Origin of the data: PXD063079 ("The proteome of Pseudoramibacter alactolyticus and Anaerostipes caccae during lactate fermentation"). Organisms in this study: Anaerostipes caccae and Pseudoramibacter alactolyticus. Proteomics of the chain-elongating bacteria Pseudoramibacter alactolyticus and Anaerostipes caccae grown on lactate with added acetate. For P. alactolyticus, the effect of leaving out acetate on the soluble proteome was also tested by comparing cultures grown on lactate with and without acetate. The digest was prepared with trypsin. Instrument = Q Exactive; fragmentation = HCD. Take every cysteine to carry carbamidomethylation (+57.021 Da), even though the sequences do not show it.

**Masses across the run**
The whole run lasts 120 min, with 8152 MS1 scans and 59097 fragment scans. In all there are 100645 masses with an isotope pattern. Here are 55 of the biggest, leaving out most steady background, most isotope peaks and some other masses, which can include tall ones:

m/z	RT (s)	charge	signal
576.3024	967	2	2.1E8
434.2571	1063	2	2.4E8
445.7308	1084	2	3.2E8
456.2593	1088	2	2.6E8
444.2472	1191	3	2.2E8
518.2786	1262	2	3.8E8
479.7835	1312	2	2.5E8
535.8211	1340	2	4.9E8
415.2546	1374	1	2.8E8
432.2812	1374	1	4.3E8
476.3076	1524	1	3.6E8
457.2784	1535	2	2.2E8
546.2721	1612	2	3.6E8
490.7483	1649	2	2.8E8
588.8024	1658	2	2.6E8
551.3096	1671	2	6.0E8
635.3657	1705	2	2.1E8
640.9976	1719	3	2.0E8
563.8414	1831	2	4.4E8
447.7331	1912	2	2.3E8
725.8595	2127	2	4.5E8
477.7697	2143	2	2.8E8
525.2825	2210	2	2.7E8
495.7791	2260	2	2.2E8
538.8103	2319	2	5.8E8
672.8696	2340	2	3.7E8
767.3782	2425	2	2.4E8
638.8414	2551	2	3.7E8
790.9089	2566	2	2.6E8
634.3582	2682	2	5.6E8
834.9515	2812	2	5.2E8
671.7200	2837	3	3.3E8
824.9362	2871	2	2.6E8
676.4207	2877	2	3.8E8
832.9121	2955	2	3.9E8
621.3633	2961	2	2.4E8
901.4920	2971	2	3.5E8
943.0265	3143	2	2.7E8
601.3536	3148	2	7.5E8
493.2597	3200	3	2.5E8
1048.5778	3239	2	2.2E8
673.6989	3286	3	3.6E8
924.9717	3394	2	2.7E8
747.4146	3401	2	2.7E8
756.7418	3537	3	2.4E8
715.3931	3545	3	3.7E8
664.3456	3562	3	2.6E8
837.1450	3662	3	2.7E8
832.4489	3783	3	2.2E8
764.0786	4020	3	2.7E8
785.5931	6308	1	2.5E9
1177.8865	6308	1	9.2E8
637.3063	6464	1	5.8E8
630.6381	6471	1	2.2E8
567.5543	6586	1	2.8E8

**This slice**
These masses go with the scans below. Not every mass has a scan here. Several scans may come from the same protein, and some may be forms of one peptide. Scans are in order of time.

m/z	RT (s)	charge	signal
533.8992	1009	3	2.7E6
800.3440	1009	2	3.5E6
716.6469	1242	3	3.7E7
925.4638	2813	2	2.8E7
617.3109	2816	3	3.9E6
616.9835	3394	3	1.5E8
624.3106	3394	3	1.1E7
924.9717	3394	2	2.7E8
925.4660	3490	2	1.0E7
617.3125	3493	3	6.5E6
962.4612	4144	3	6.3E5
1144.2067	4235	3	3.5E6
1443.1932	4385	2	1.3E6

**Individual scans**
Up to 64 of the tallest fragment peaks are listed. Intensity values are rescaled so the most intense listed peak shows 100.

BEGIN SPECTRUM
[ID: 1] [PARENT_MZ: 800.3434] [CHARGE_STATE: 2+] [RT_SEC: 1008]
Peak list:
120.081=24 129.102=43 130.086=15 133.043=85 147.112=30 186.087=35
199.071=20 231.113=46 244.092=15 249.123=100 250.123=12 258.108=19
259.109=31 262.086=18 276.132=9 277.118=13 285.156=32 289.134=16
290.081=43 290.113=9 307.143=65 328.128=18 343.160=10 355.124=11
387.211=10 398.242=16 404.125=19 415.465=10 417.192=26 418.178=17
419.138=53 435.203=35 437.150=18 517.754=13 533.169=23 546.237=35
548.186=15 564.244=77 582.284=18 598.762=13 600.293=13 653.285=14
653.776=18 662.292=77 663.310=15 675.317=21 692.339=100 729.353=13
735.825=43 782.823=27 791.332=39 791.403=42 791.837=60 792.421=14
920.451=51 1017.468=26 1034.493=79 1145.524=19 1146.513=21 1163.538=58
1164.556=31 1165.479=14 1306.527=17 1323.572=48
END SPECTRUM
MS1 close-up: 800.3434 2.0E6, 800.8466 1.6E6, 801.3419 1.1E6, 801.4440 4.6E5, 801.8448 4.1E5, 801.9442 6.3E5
Ranked matches:
1. EFCENEVKEQCK (prob. 0.99)
Peak assignments:
| m/z | ion |
|---|---|
| 120.081 | imm F |
| 129.102 | y1-H2O |
| 130.086 | y1-NH3 |
| 133.043 | imm C(cam) |
| 147.112 | y1 |
| 244.092 | internal EN |
| 249.123 | a2 |
| 258.108 | internal EQ |
| 259.109 | b2-H2O |
| 262.086 | internal CE-CO |
| 277.118 | b2 |
| 289.134 | y2-H2O |
| 290.081 | internal CE |
| 290.113 | y2-NH3 |
| 307.143 | y2 |
| 343.160 | internal NEV |
| 404.125 | internal CEN |
| 417.192 | y3-H2O |
| 418.178 | y3-NH3 |
| 419.138 | b3-H2O |
| 435.203 | y3 |
| 437.150 | b3 |
| 517.754 | y8++ |
| 533.169 | internal CENE |
| 546.237 | y4-H2O |
| 548.186 | b4-H2O |
| 564.244 | y4 |
| 653.285 | y10-H2O++ |
| 653.776 | y10-NH3++ |
| 662.292 | y10++ |
| 675.317 | y5-NH3 |
| 692.339 | y5 |
| 735.825 | y11++ |
| 791.332 | precursor-H2O++ |
| 791.403 | y6 |
| 791.837 | precursor-NH3++ |
| 920.451 | y7 |
| 1017.468 | y8-NH3 |
| 1034.493 | y8 |
| 1145.524 | y9-H2O |
| 1146.513 | y9-NH3 |
| 1163.538 | y9 |
| 1165.479 | b9 |
| 1306.527 | y10-NH3 |
| 1323.572 | y10 |

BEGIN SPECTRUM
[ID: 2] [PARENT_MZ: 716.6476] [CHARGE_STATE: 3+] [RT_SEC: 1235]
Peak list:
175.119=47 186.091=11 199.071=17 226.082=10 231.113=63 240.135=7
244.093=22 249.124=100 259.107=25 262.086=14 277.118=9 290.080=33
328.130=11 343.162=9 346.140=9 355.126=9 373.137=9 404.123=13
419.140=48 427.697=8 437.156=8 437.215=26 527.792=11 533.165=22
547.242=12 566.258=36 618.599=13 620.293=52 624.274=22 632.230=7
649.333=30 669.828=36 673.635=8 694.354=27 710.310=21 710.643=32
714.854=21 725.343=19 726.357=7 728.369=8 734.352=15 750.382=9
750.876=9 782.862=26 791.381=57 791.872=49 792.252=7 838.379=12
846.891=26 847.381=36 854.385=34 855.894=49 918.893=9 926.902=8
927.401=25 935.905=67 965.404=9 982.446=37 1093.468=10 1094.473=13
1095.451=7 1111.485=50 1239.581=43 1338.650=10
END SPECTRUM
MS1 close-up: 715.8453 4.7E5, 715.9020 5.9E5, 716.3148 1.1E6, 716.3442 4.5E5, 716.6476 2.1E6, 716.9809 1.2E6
Ranked matches:
1. EFCENEVKEQCKEFDR as its M+1 isotope (prob. 0.99)
Peak assignments:
| m/z | ion |
|---|---|
| 175.119 | y1 |
| 226.082 | internal EN-H2O |
| 244.093 | internal EN |
| 249.124 | a2 |
| 259.107 | b2-H2O |
| 262.086 | internal CE-CO |
| 277.118 | b2 |
| 290.080 | internal CE |
| 343.162 | internal NEV |
| 355.126 | internal ENE-H2O |
| 373.137 | internal ENE |
| 404.123 | internal CEN |
| 419.140 | b3-H2O |
| 427.697 | y6++ |
| 437.156 | b3 |
| 437.215 | y3 |
| 533.165 | internal CENE |
| 547.242 | y8-H2O++ |
| 566.258 | y4 |
| 620.293 | y9++ |
| 624.274 | y14+++ |
| 669.828 | y10++ |
| 694.354 | y5 |
| 710.310 | precursor-H2O+++ |
| 710.643 | precursor-NH3+++ |
| 725.343 | y11-H2O++ |
| 734.352 | y11++ |
| 782.862 | y12-NH3++ |
| 791.381 | y12++ |
| 792.252 | b6-NH3 |
| 846.891 | y13-H2O++ |
| 847.381 | y13-NH3++ |
| 854.385 | y6 |
| 855.894 | y13++ |
| 926.902 | y14-H2O++ |
| 927.401 | y14-NH3++ |
| 935.905 | y14++ |
| 982.446 | y7 |
| 1093.468 | y8-H2O |
| 1094.473 | y8-NH3 |
| 1111.485 | y8 |
| 1239.581 | y9 |
| 1338.650 | y10 |

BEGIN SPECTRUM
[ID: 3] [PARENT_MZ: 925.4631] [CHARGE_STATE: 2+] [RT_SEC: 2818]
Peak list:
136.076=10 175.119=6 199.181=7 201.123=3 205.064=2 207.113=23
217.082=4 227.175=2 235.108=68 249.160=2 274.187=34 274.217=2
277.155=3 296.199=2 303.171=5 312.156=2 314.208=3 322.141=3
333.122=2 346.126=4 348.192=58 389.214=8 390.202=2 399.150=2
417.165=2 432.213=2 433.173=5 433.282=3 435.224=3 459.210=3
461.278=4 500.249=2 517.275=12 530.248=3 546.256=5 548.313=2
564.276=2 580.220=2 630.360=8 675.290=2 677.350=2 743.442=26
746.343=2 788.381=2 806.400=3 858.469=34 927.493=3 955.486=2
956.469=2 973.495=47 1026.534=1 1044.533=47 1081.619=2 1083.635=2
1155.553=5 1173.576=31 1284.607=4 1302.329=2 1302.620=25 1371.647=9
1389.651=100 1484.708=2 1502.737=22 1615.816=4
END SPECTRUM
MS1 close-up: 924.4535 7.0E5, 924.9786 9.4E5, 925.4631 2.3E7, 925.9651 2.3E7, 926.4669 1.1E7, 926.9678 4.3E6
Ranked matches:
1. AYLISEEAN[Deamidated]DLLQDVR (prob. 0.99)
Peak assignments:
| m/z | ion |
|---|---|
| 136.076 | imm Y |
| 175.119 | y1 |
| 199.181 | internal LI-CO |
| 201.123 | internal IS |
| 207.113 | a2 |
| 217.082 | internal SE |
| 227.175 | internal LI |
| 235.108 | b2 |
| 249.160 | internal YL-CO |
| 274.187 | y2 |
| 277.155 | internal YL |
| 296.199 | internal LIS-H2O |
| 314.208 | internal LIS |
| 346.126 | internal SEE |
| 348.192 | b3 |
| 389.214 | y3 |
| 417.165 | internal SEEA |
| 433.282 | a4 |
| 459.210 | internal ISEE |
| 461.278 | b4 |
| 500.249 | y4-NH3 |
| 517.275 | y4 |
| 548.313 | b5 |
| 630.360 | y5 |
| 677.350 | b6 |
| 743.442 | y6 |
| 788.381 | b7-H2O |
| 806.400 | b7 |
| 858.469 | y7 |
| 955.486 | y8-H2O |
| 956.469 | y8-NH3 |
| 973.495 | y8 |
| 1044.533 | y9 |
| 1173.576 | y10 |
| 1284.607 | y11-H2O |
| 1302.620 | y11 |
| 1371.647 | y12-H2O |
| 1389.651 | y12 |
| 1502.737 | y13 |
| 1615.816 | y14 |

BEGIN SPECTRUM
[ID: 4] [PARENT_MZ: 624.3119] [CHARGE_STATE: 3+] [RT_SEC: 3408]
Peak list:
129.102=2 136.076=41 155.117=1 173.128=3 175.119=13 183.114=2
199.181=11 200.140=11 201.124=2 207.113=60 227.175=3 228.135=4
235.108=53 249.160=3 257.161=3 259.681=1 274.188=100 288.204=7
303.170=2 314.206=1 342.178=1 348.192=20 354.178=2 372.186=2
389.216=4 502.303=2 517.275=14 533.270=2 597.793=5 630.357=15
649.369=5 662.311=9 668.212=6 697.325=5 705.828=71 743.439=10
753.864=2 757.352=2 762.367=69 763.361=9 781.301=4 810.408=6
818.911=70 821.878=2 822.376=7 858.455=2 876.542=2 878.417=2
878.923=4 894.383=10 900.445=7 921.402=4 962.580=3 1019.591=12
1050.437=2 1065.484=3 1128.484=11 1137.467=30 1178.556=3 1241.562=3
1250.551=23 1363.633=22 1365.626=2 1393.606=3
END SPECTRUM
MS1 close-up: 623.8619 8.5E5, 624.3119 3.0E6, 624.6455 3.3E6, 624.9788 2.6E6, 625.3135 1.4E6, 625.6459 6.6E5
Relative to scan 3, this peptide measures about 21.00 Da heavier. Shared peaks include scan 3's b2, b3, y1, y2, y3, y4, y5 and y6.
Ranked matches:
1. AYLISEEANDLLQDVR plus a sodium ion in place of a proton (+21.982 Da), site not determined (prob. 0.90)
Peak assignments:
| m/z | ion |
|---|---|
| 136.076 | imm Y |
| 173.128 | internal IS-CO |
| 175.119 | y1 |
| 183.114 | internal IS-H2O |
| 199.181 | internal LI-CO |
| 201.124 | internal IS |
| 207.113 | a2 |
| 227.175 | internal LI |
| 235.108 | b2 |
| 257.161 | y2-NH3 |
| 274.188 | y2 |
| 314.206 | internal LIS |
| 348.192 | b3 |
| 372.186 | y3-NH3 |
| 389.216 | y3 |
| 517.275 | y4 |
| 533.270 | y9++ |
| 597.793 | y10++ |
| 630.357 | y5 |
| 662.311 | y11++ |
| 705.828 | y12++ |
| 743.439 | y6 |
| 753.864 | y13-NH3++ |
| 762.367 | y13++ |
| 818.911 | y14++ |
| 900.445 | y15++ |
| 1128.484 | b10 |
| 1241.562 | b11 |

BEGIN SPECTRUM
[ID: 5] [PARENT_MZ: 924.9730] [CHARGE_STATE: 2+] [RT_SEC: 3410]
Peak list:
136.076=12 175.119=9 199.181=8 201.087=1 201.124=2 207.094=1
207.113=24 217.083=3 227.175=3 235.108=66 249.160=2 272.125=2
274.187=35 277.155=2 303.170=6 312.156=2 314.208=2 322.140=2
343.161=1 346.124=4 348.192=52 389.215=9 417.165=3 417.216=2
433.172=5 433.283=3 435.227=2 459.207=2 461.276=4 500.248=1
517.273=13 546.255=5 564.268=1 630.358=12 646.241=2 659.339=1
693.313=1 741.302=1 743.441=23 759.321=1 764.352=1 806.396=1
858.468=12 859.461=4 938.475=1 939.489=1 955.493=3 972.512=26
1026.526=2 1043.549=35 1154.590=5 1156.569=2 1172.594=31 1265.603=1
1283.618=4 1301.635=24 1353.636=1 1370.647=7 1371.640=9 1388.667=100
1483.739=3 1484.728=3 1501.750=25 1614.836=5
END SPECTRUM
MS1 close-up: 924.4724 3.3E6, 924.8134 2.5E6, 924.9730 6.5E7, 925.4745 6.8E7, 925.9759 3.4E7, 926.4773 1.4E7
Against scan 3, the neutral mass is about 0.98 Da lighter. The peaks in common include that scan's b7, y1, y2, y3, y4, y5, y6 and y7. Shifted by that mass: scan 3's y8 to 972.512, y9 to 1043.549, y10 to 1172.594, y11 to 1301.635, y12 to 1388.667.
Ranked matches:
1. AYLISEEANDLLQDVR (prob. 0.99)
Peak assignments:
| m/z | ion |
|---|---|
| 136.076 | imm Y |
| 175.119 | y1 |
| 199.181 | internal LI-CO |
| 201.087 | internal EA |
| 201.124 | internal IS |
| 207.113 | a2 |
| 217.083 | internal SE |
| 227.175 | internal LI |
| 235.108 | b2 |
| 249.160 | internal YL-CO |
| 274.187 | y2 |
| 277.155 | internal YL |
| 314.208 | internal LIS |
| 343.161 | internal NDL |
| 346.124 | internal SEE |
| 348.192 | b3 |
| 389.215 | y3 |
| 417.165 | internal SEEA |
| 433.283 | a4 |
| 459.207 | internal ISEE |
| 461.276 | b4 |
| 500.248 | y4-NH3 |
| 517.273 | y4 |
| 630.358 | y5 |
| 659.339 | b6-H2O |
| 743.441 | y6 |
| 806.396 | b7 |
| 858.468 | y7 |
| 955.493 | y8-NH3 |
| 972.512 | y8 |
| 1026.526 | y9-NH3 |
| 1043.549 | y9 |
| 1154.590 | y10-H2O |
| 1172.594 | y10 |
| 1283.618 | y11-H2O |
| 1301.635 | y11 |
| 1370.647 | y12-H2O |
| 1371.640 | y12-NH3 |
| 1388.667 | y12 |
| 1483.739 | y13-H2O |
| 1484.728 | y13-NH3 |
| 1501.750 | y13 |
| 1614.836 | y14 |

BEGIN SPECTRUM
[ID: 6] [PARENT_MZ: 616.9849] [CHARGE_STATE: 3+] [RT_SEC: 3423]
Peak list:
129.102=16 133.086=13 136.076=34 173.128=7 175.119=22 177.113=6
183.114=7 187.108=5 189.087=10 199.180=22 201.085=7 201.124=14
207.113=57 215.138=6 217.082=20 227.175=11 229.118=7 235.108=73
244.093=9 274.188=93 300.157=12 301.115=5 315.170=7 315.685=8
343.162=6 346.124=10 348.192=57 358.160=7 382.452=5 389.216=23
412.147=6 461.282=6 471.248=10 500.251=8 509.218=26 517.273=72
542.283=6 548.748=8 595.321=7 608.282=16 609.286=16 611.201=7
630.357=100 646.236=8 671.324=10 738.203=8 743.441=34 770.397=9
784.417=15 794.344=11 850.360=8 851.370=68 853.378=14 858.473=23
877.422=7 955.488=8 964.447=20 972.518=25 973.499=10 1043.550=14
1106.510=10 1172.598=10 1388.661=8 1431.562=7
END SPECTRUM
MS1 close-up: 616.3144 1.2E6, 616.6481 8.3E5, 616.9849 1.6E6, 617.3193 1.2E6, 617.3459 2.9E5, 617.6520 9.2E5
The same neutral mass as scan 5, in a different charge state and at about the same time. Recurring here: that scan's y4, y5, y6, y7, y8, y9, y10 and y12.
Ranked matches:
1. AYLISEEANDLLQDVR (prob. 0.99)
Peak assignments:
| m/z | ion |
|---|---|
| 136.076 | imm Y |
| 173.128 | internal IS-CO |
| 175.119 | y1 |
| 183.114 | internal IS-H2O |
| 189.087 | internal SE-CO |
| 199.180 | internal LI-CO |
| 201.085 | internal EA |
| 201.124 | internal IS |
| 207.113 | a2 |
| 217.082 | internal SE |
| 227.175 | internal LI |
| 229.118 | internal DL |
| 235.108 | b2 |
| 244.093 | internal QD |
| 274.188 | y2 |
| 301.115 | internal AND |
| 315.685 | y5++ |
| 343.162 | internal NDL |
| 346.124 | internal SEE |
| 348.192 | b3 |
| 389.216 | y3 |
| 461.282 | b4 |
| 500.251 | y4-NH3 |
| 517.273 | y4 |
| 630.357 | y5 |
| 743.441 | y6 |
| 858.473 | y7 |
| 877.422 | b8 |
| 955.488 | y8-NH3 |
| 972.518 | y8 |
| 1043.550 | y9 |
| 1106.510 | b10 |
| 1172.598 | y10 |
| 1388.661 | y12 |

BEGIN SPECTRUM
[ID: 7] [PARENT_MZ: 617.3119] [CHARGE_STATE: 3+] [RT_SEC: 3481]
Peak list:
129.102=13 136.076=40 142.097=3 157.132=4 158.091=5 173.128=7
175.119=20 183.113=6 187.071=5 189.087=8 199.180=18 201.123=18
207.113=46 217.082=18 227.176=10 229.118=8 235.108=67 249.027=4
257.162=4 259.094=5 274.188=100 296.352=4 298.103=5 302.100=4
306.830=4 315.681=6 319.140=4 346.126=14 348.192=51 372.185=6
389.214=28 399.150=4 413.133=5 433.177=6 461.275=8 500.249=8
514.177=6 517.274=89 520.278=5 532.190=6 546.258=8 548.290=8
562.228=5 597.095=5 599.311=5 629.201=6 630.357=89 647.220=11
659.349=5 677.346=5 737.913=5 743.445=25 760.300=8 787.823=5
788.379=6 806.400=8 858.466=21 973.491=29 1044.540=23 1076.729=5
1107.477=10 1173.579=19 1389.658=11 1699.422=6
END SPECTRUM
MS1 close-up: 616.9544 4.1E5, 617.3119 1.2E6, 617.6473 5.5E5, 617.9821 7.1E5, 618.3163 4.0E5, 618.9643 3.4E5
The same neutral mass as scan 3, at another charge, but 11 min later. Recurring here: that scan's y4, y5, y6, y7, y8, y9, y10 and y12.
Ranked matches:
1. AYLISEEAN[Deamidated]DLLQDVR (prob. 0.99)
Peak assignments:
| m/z | ion |
|---|---|
| 136.076 | imm Y |
| 158.091 | y1-NH3 |
| 173.128 | internal IS-CO |
| 175.119 | y1 |
| 183.113 | internal IS-H2O |
| 187.071 | internal AN[Deamidated] |
| 189.087 | internal SE-CO |
| 199.180 | internal LI-CO |
| 201.123 | internal IS |
| 207.113 | a2 |
| 217.082 | internal SE |
| 227.176 | internal LI |
| 229.118 | internal DL |
| 235.108 | b2 |
| 257.162 | y2-NH3 |
| 259.094 | internal EE |
| 274.188 | y2 |
| 302.100 | internal AN[Deamidated]D |
| 315.681 | y5++ |
| 346.126 | internal SEE |
| 348.192 | b3 |
| 372.185 | y3-NH3 |
| 389.214 | y3 |
| 461.275 | b4 |
| 500.249 | y4-NH3 |
| 517.274 | y4 |
| 630.357 | y5 |
| 659.349 | b6-H2O |
| 677.346 | b6 |
| 743.445 | y6 |
| 788.379 | b7-H2O |
| 806.400 | b7 |
| 858.466 | y7 |
| 973.491 | y8 |
| 1044.540 | y9 |
| 1107.477 | b10 |
| 1173.579 | y10 |
| 1389.658 | y12 |

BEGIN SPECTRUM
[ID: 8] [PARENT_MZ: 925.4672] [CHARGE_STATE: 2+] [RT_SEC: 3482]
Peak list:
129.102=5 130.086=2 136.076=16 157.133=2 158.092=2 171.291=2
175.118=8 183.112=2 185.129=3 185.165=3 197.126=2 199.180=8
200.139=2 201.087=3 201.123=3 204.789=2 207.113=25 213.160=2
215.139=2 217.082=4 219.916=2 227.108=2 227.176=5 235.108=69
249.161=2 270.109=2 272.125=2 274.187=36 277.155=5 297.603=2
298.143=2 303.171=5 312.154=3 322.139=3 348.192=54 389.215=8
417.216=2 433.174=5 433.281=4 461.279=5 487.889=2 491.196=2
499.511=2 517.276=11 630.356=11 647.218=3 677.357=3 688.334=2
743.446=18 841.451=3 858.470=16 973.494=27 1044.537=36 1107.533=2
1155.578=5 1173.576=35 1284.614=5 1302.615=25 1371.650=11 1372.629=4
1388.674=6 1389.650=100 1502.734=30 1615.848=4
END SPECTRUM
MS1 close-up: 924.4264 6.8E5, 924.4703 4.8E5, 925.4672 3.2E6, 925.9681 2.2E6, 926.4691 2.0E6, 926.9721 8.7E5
Same neutral mass as scan 7, in a different charge state and at about the same time. Shared peaks include scan 7's y4, y5, y6, y7, y8, y9, y10 and y12.
Ranked matches:
1. AYLISEEAN[Deamidated]DLLQDVR (prob. 0.99)
Peak assignments:
| m/z | ion |
|---|---|
| 136.076 | imm Y |
| 158.092 | y1-NH3 |
| 175.118 | y1 |
| 183.112 | internal IS-H2O |
| 199.180 | internal LI-CO |
| 201.087 | internal EA |
| 201.123 | internal IS |
| 207.113 | a2 |
| 217.082 | internal SE |
| 227.176 | internal LI |
| 235.108 | b2 |
| 249.161 | internal YL-CO |
| 274.187 | y2 |
| 277.155 | internal YL |
| 348.192 | b3 |
| 389.215 | y3 |
| 433.281 | a4 |
| 461.279 | b4 |
| 517.276 | y4 |
| 630.356 | y5 |
| 677.357 | b6 |
| 743.446 | y6 |
| 841.451 | y7-NH3 |
| 858.470 | y7 |
| 973.494 | y8 |
| 1044.537 | y9 |
| 1155.578 | y10-H2O |
| 1173.576 | y10 |
| 1284.614 | y11-H2O |
| 1302.615 | y11 |
| 1371.650 | y12-H2O |
| 1372.629 | y12-NH3 |
| 1389.650 | y12 |
| 1502.734 | y13 |

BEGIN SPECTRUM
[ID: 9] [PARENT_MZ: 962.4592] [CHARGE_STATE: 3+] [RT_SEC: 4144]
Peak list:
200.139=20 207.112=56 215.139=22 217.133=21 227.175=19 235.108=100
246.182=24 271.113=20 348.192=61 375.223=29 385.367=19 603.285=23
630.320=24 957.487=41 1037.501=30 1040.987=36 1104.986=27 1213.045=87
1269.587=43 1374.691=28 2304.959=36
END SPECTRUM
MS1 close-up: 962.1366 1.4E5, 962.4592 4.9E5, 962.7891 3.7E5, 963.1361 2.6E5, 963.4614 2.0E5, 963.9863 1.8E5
Relative to scan 4, this peptide measures about 1014.44 Da heavier. Recurring here: that scan's b2 and b3. Moved by the same mass, divided by the ion's charge: that scan's y12++ to 1213.045 (y20++ here), y13++ to 1269.587 (y21++ here).
Ranked matches:
1. AYLISEEANDLLQDVREFCEN[Deamidated]EVK (prob. 0.60)
2. AYLISEEAN[Deamidated]DLLQDVREFCENEVK (prob. 0.15)
3. AYLISEEANDLLQ[Deamidated]DVREFCENEVK (prob. 0.05)
Peak assignments, assuming the first:
| m/z | ion |
|---|---|
| 207.112 | a2 |
| 227.175 | internal LI |
| 235.108 | b2 |
| 246.182 | y2 |
| 348.192 | b3 |
| 375.223 | y3 |
| 1213.045 | y20++ |
| 1269.587 | y21++ |

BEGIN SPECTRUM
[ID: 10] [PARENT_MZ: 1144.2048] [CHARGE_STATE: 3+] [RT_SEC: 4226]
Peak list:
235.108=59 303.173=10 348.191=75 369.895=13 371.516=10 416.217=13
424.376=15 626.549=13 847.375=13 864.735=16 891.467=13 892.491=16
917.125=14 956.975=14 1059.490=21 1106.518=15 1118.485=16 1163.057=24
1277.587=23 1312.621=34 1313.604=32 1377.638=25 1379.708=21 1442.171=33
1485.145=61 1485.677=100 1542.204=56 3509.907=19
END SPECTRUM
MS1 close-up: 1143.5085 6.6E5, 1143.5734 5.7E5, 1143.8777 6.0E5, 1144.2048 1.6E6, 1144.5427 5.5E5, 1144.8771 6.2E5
Against scan 6, the neutral mass is about 1581.66 Da heavier. Shared peaks include that scan's b2, b3 and b10.
Ranked matches:
1. AYLISEEANDLLQDVREFCEN[Deamidated]EVKEQCK (prob. 0.50)
2. AYLISEEANDLLQ[Deamidated]DVREFCENEVKEQCK (prob. 0.15)
3. AYLISEEANDLLQDVREFCENEVKEQ[Deamidated]CK (prob. 0.15)
Peak assignments, assuming the first:
| m/z | ion |
|---|---|
| 235.108 | b2 |
| 348.191 | b3 |
| 1106.518 | b10 |
| 1163.057 | y18++ |
| 1277.587 | y20++ |
| 1377.638 | y22++ |
| 1442.171 | y23++ |
| 1485.677 | y24++ |
| 1542.204 | y25++ |

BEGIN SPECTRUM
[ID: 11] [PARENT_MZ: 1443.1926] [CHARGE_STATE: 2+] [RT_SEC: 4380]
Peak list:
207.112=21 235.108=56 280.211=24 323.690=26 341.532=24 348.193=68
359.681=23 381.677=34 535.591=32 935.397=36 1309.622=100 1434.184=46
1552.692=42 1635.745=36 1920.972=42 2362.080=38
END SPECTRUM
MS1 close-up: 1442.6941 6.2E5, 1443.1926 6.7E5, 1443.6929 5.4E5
Ranked matches:
1. AYLISEEANDLLQDVREFCENEVK as its M+1 isotope (prob. 0.60)
Peak assignments:
| m/z | ion |
|---|---|
| 207.112 | a2 |
| 235.108 | b2 |
| 348.193 | b3 |
| 1309.622 | y10 |
| 1434.184 | precursor-NH3++ |
| 1552.692 | y12 |

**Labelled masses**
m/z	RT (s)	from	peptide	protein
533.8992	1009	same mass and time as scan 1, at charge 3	EFCENEVKEQCK	Acyl-CoA dehydrogenase, C-terminal domain protein (B0MCQ4)
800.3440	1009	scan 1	EFCENEVKEQCK	Acyl-CoA dehydrogenase, C-terminal domain protein (B0MCQ4)
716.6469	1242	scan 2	EFCENEVKEQCKEFDR as its M+1 isotope	Acyl-CoA dehydrogenase, C-terminal domain protein (B0MCQ4)
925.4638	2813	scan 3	AYLISEEAN[Deamidated]DLLQDVR	Acyl-CoA dehydrogenase, C-terminal domain protein (B0MCQ4)
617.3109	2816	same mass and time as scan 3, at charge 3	AYLISEEAN[Deamidated]DLLQDVR	Acyl-CoA dehydrogenase, C-terminal domain protein (B0MCQ4)
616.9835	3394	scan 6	AYLISEEANDLLQDVR	Acyl-CoA dehydrogenase, C-terminal domain protein (B0MCQ4)
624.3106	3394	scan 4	AYLISEEANDLLQDVR, carrying a sodium ion in place of a proton (+21.982 Da) at an undetermined site	Acyl-CoA dehydrogenase, C-terminal domain protein (B0MCQ4)
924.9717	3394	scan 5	AYLISEEANDLLQDVR	Acyl-CoA dehydrogenase, C-terminal domain protein (B0MCQ4)
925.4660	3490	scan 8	AYLISEEAN[Deamidated]DLLQDVR	Acyl-CoA dehydrogenase, C-terminal domain protein (B0MCQ4)
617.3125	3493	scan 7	AYLISEEAN[Deamidated]DLLQDVR	Acyl-CoA dehydrogenase, C-terminal domain protein (B0MCQ4)
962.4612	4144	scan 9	AYLISEEANDLLQDVREFCEN[Deamidated]EVK (site uncertain)	Acyl-CoA dehydrogenase, C-terminal domain protein (B0MCQ4)
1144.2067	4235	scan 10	AYLISEEANDLLQDVREFCEN[Deamidated]EVKEQCK (site uncertain)	Acyl-CoA dehydrogenase, C-terminal domain protein (B0MCQ4)
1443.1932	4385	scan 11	AYLISEEANDLLQDVREFCENEVK as its M+1 isotope (uncertain)	Acyl-CoA dehydrogenase, C-terminal domain protein (B0MCQ4), if the peptide is right

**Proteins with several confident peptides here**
- Scans 1, 2, 3, 4, 5, 6, 7, 8, 9 and 10: 5 peptides of Acyl-CoA dehydrogenase, C-terminal domain protein (ANACAC_01346, B0MCQ4, Anaerostipes caccae). These scans cover residues 2-33 of its 378 residues. Scan 11 may belong here too.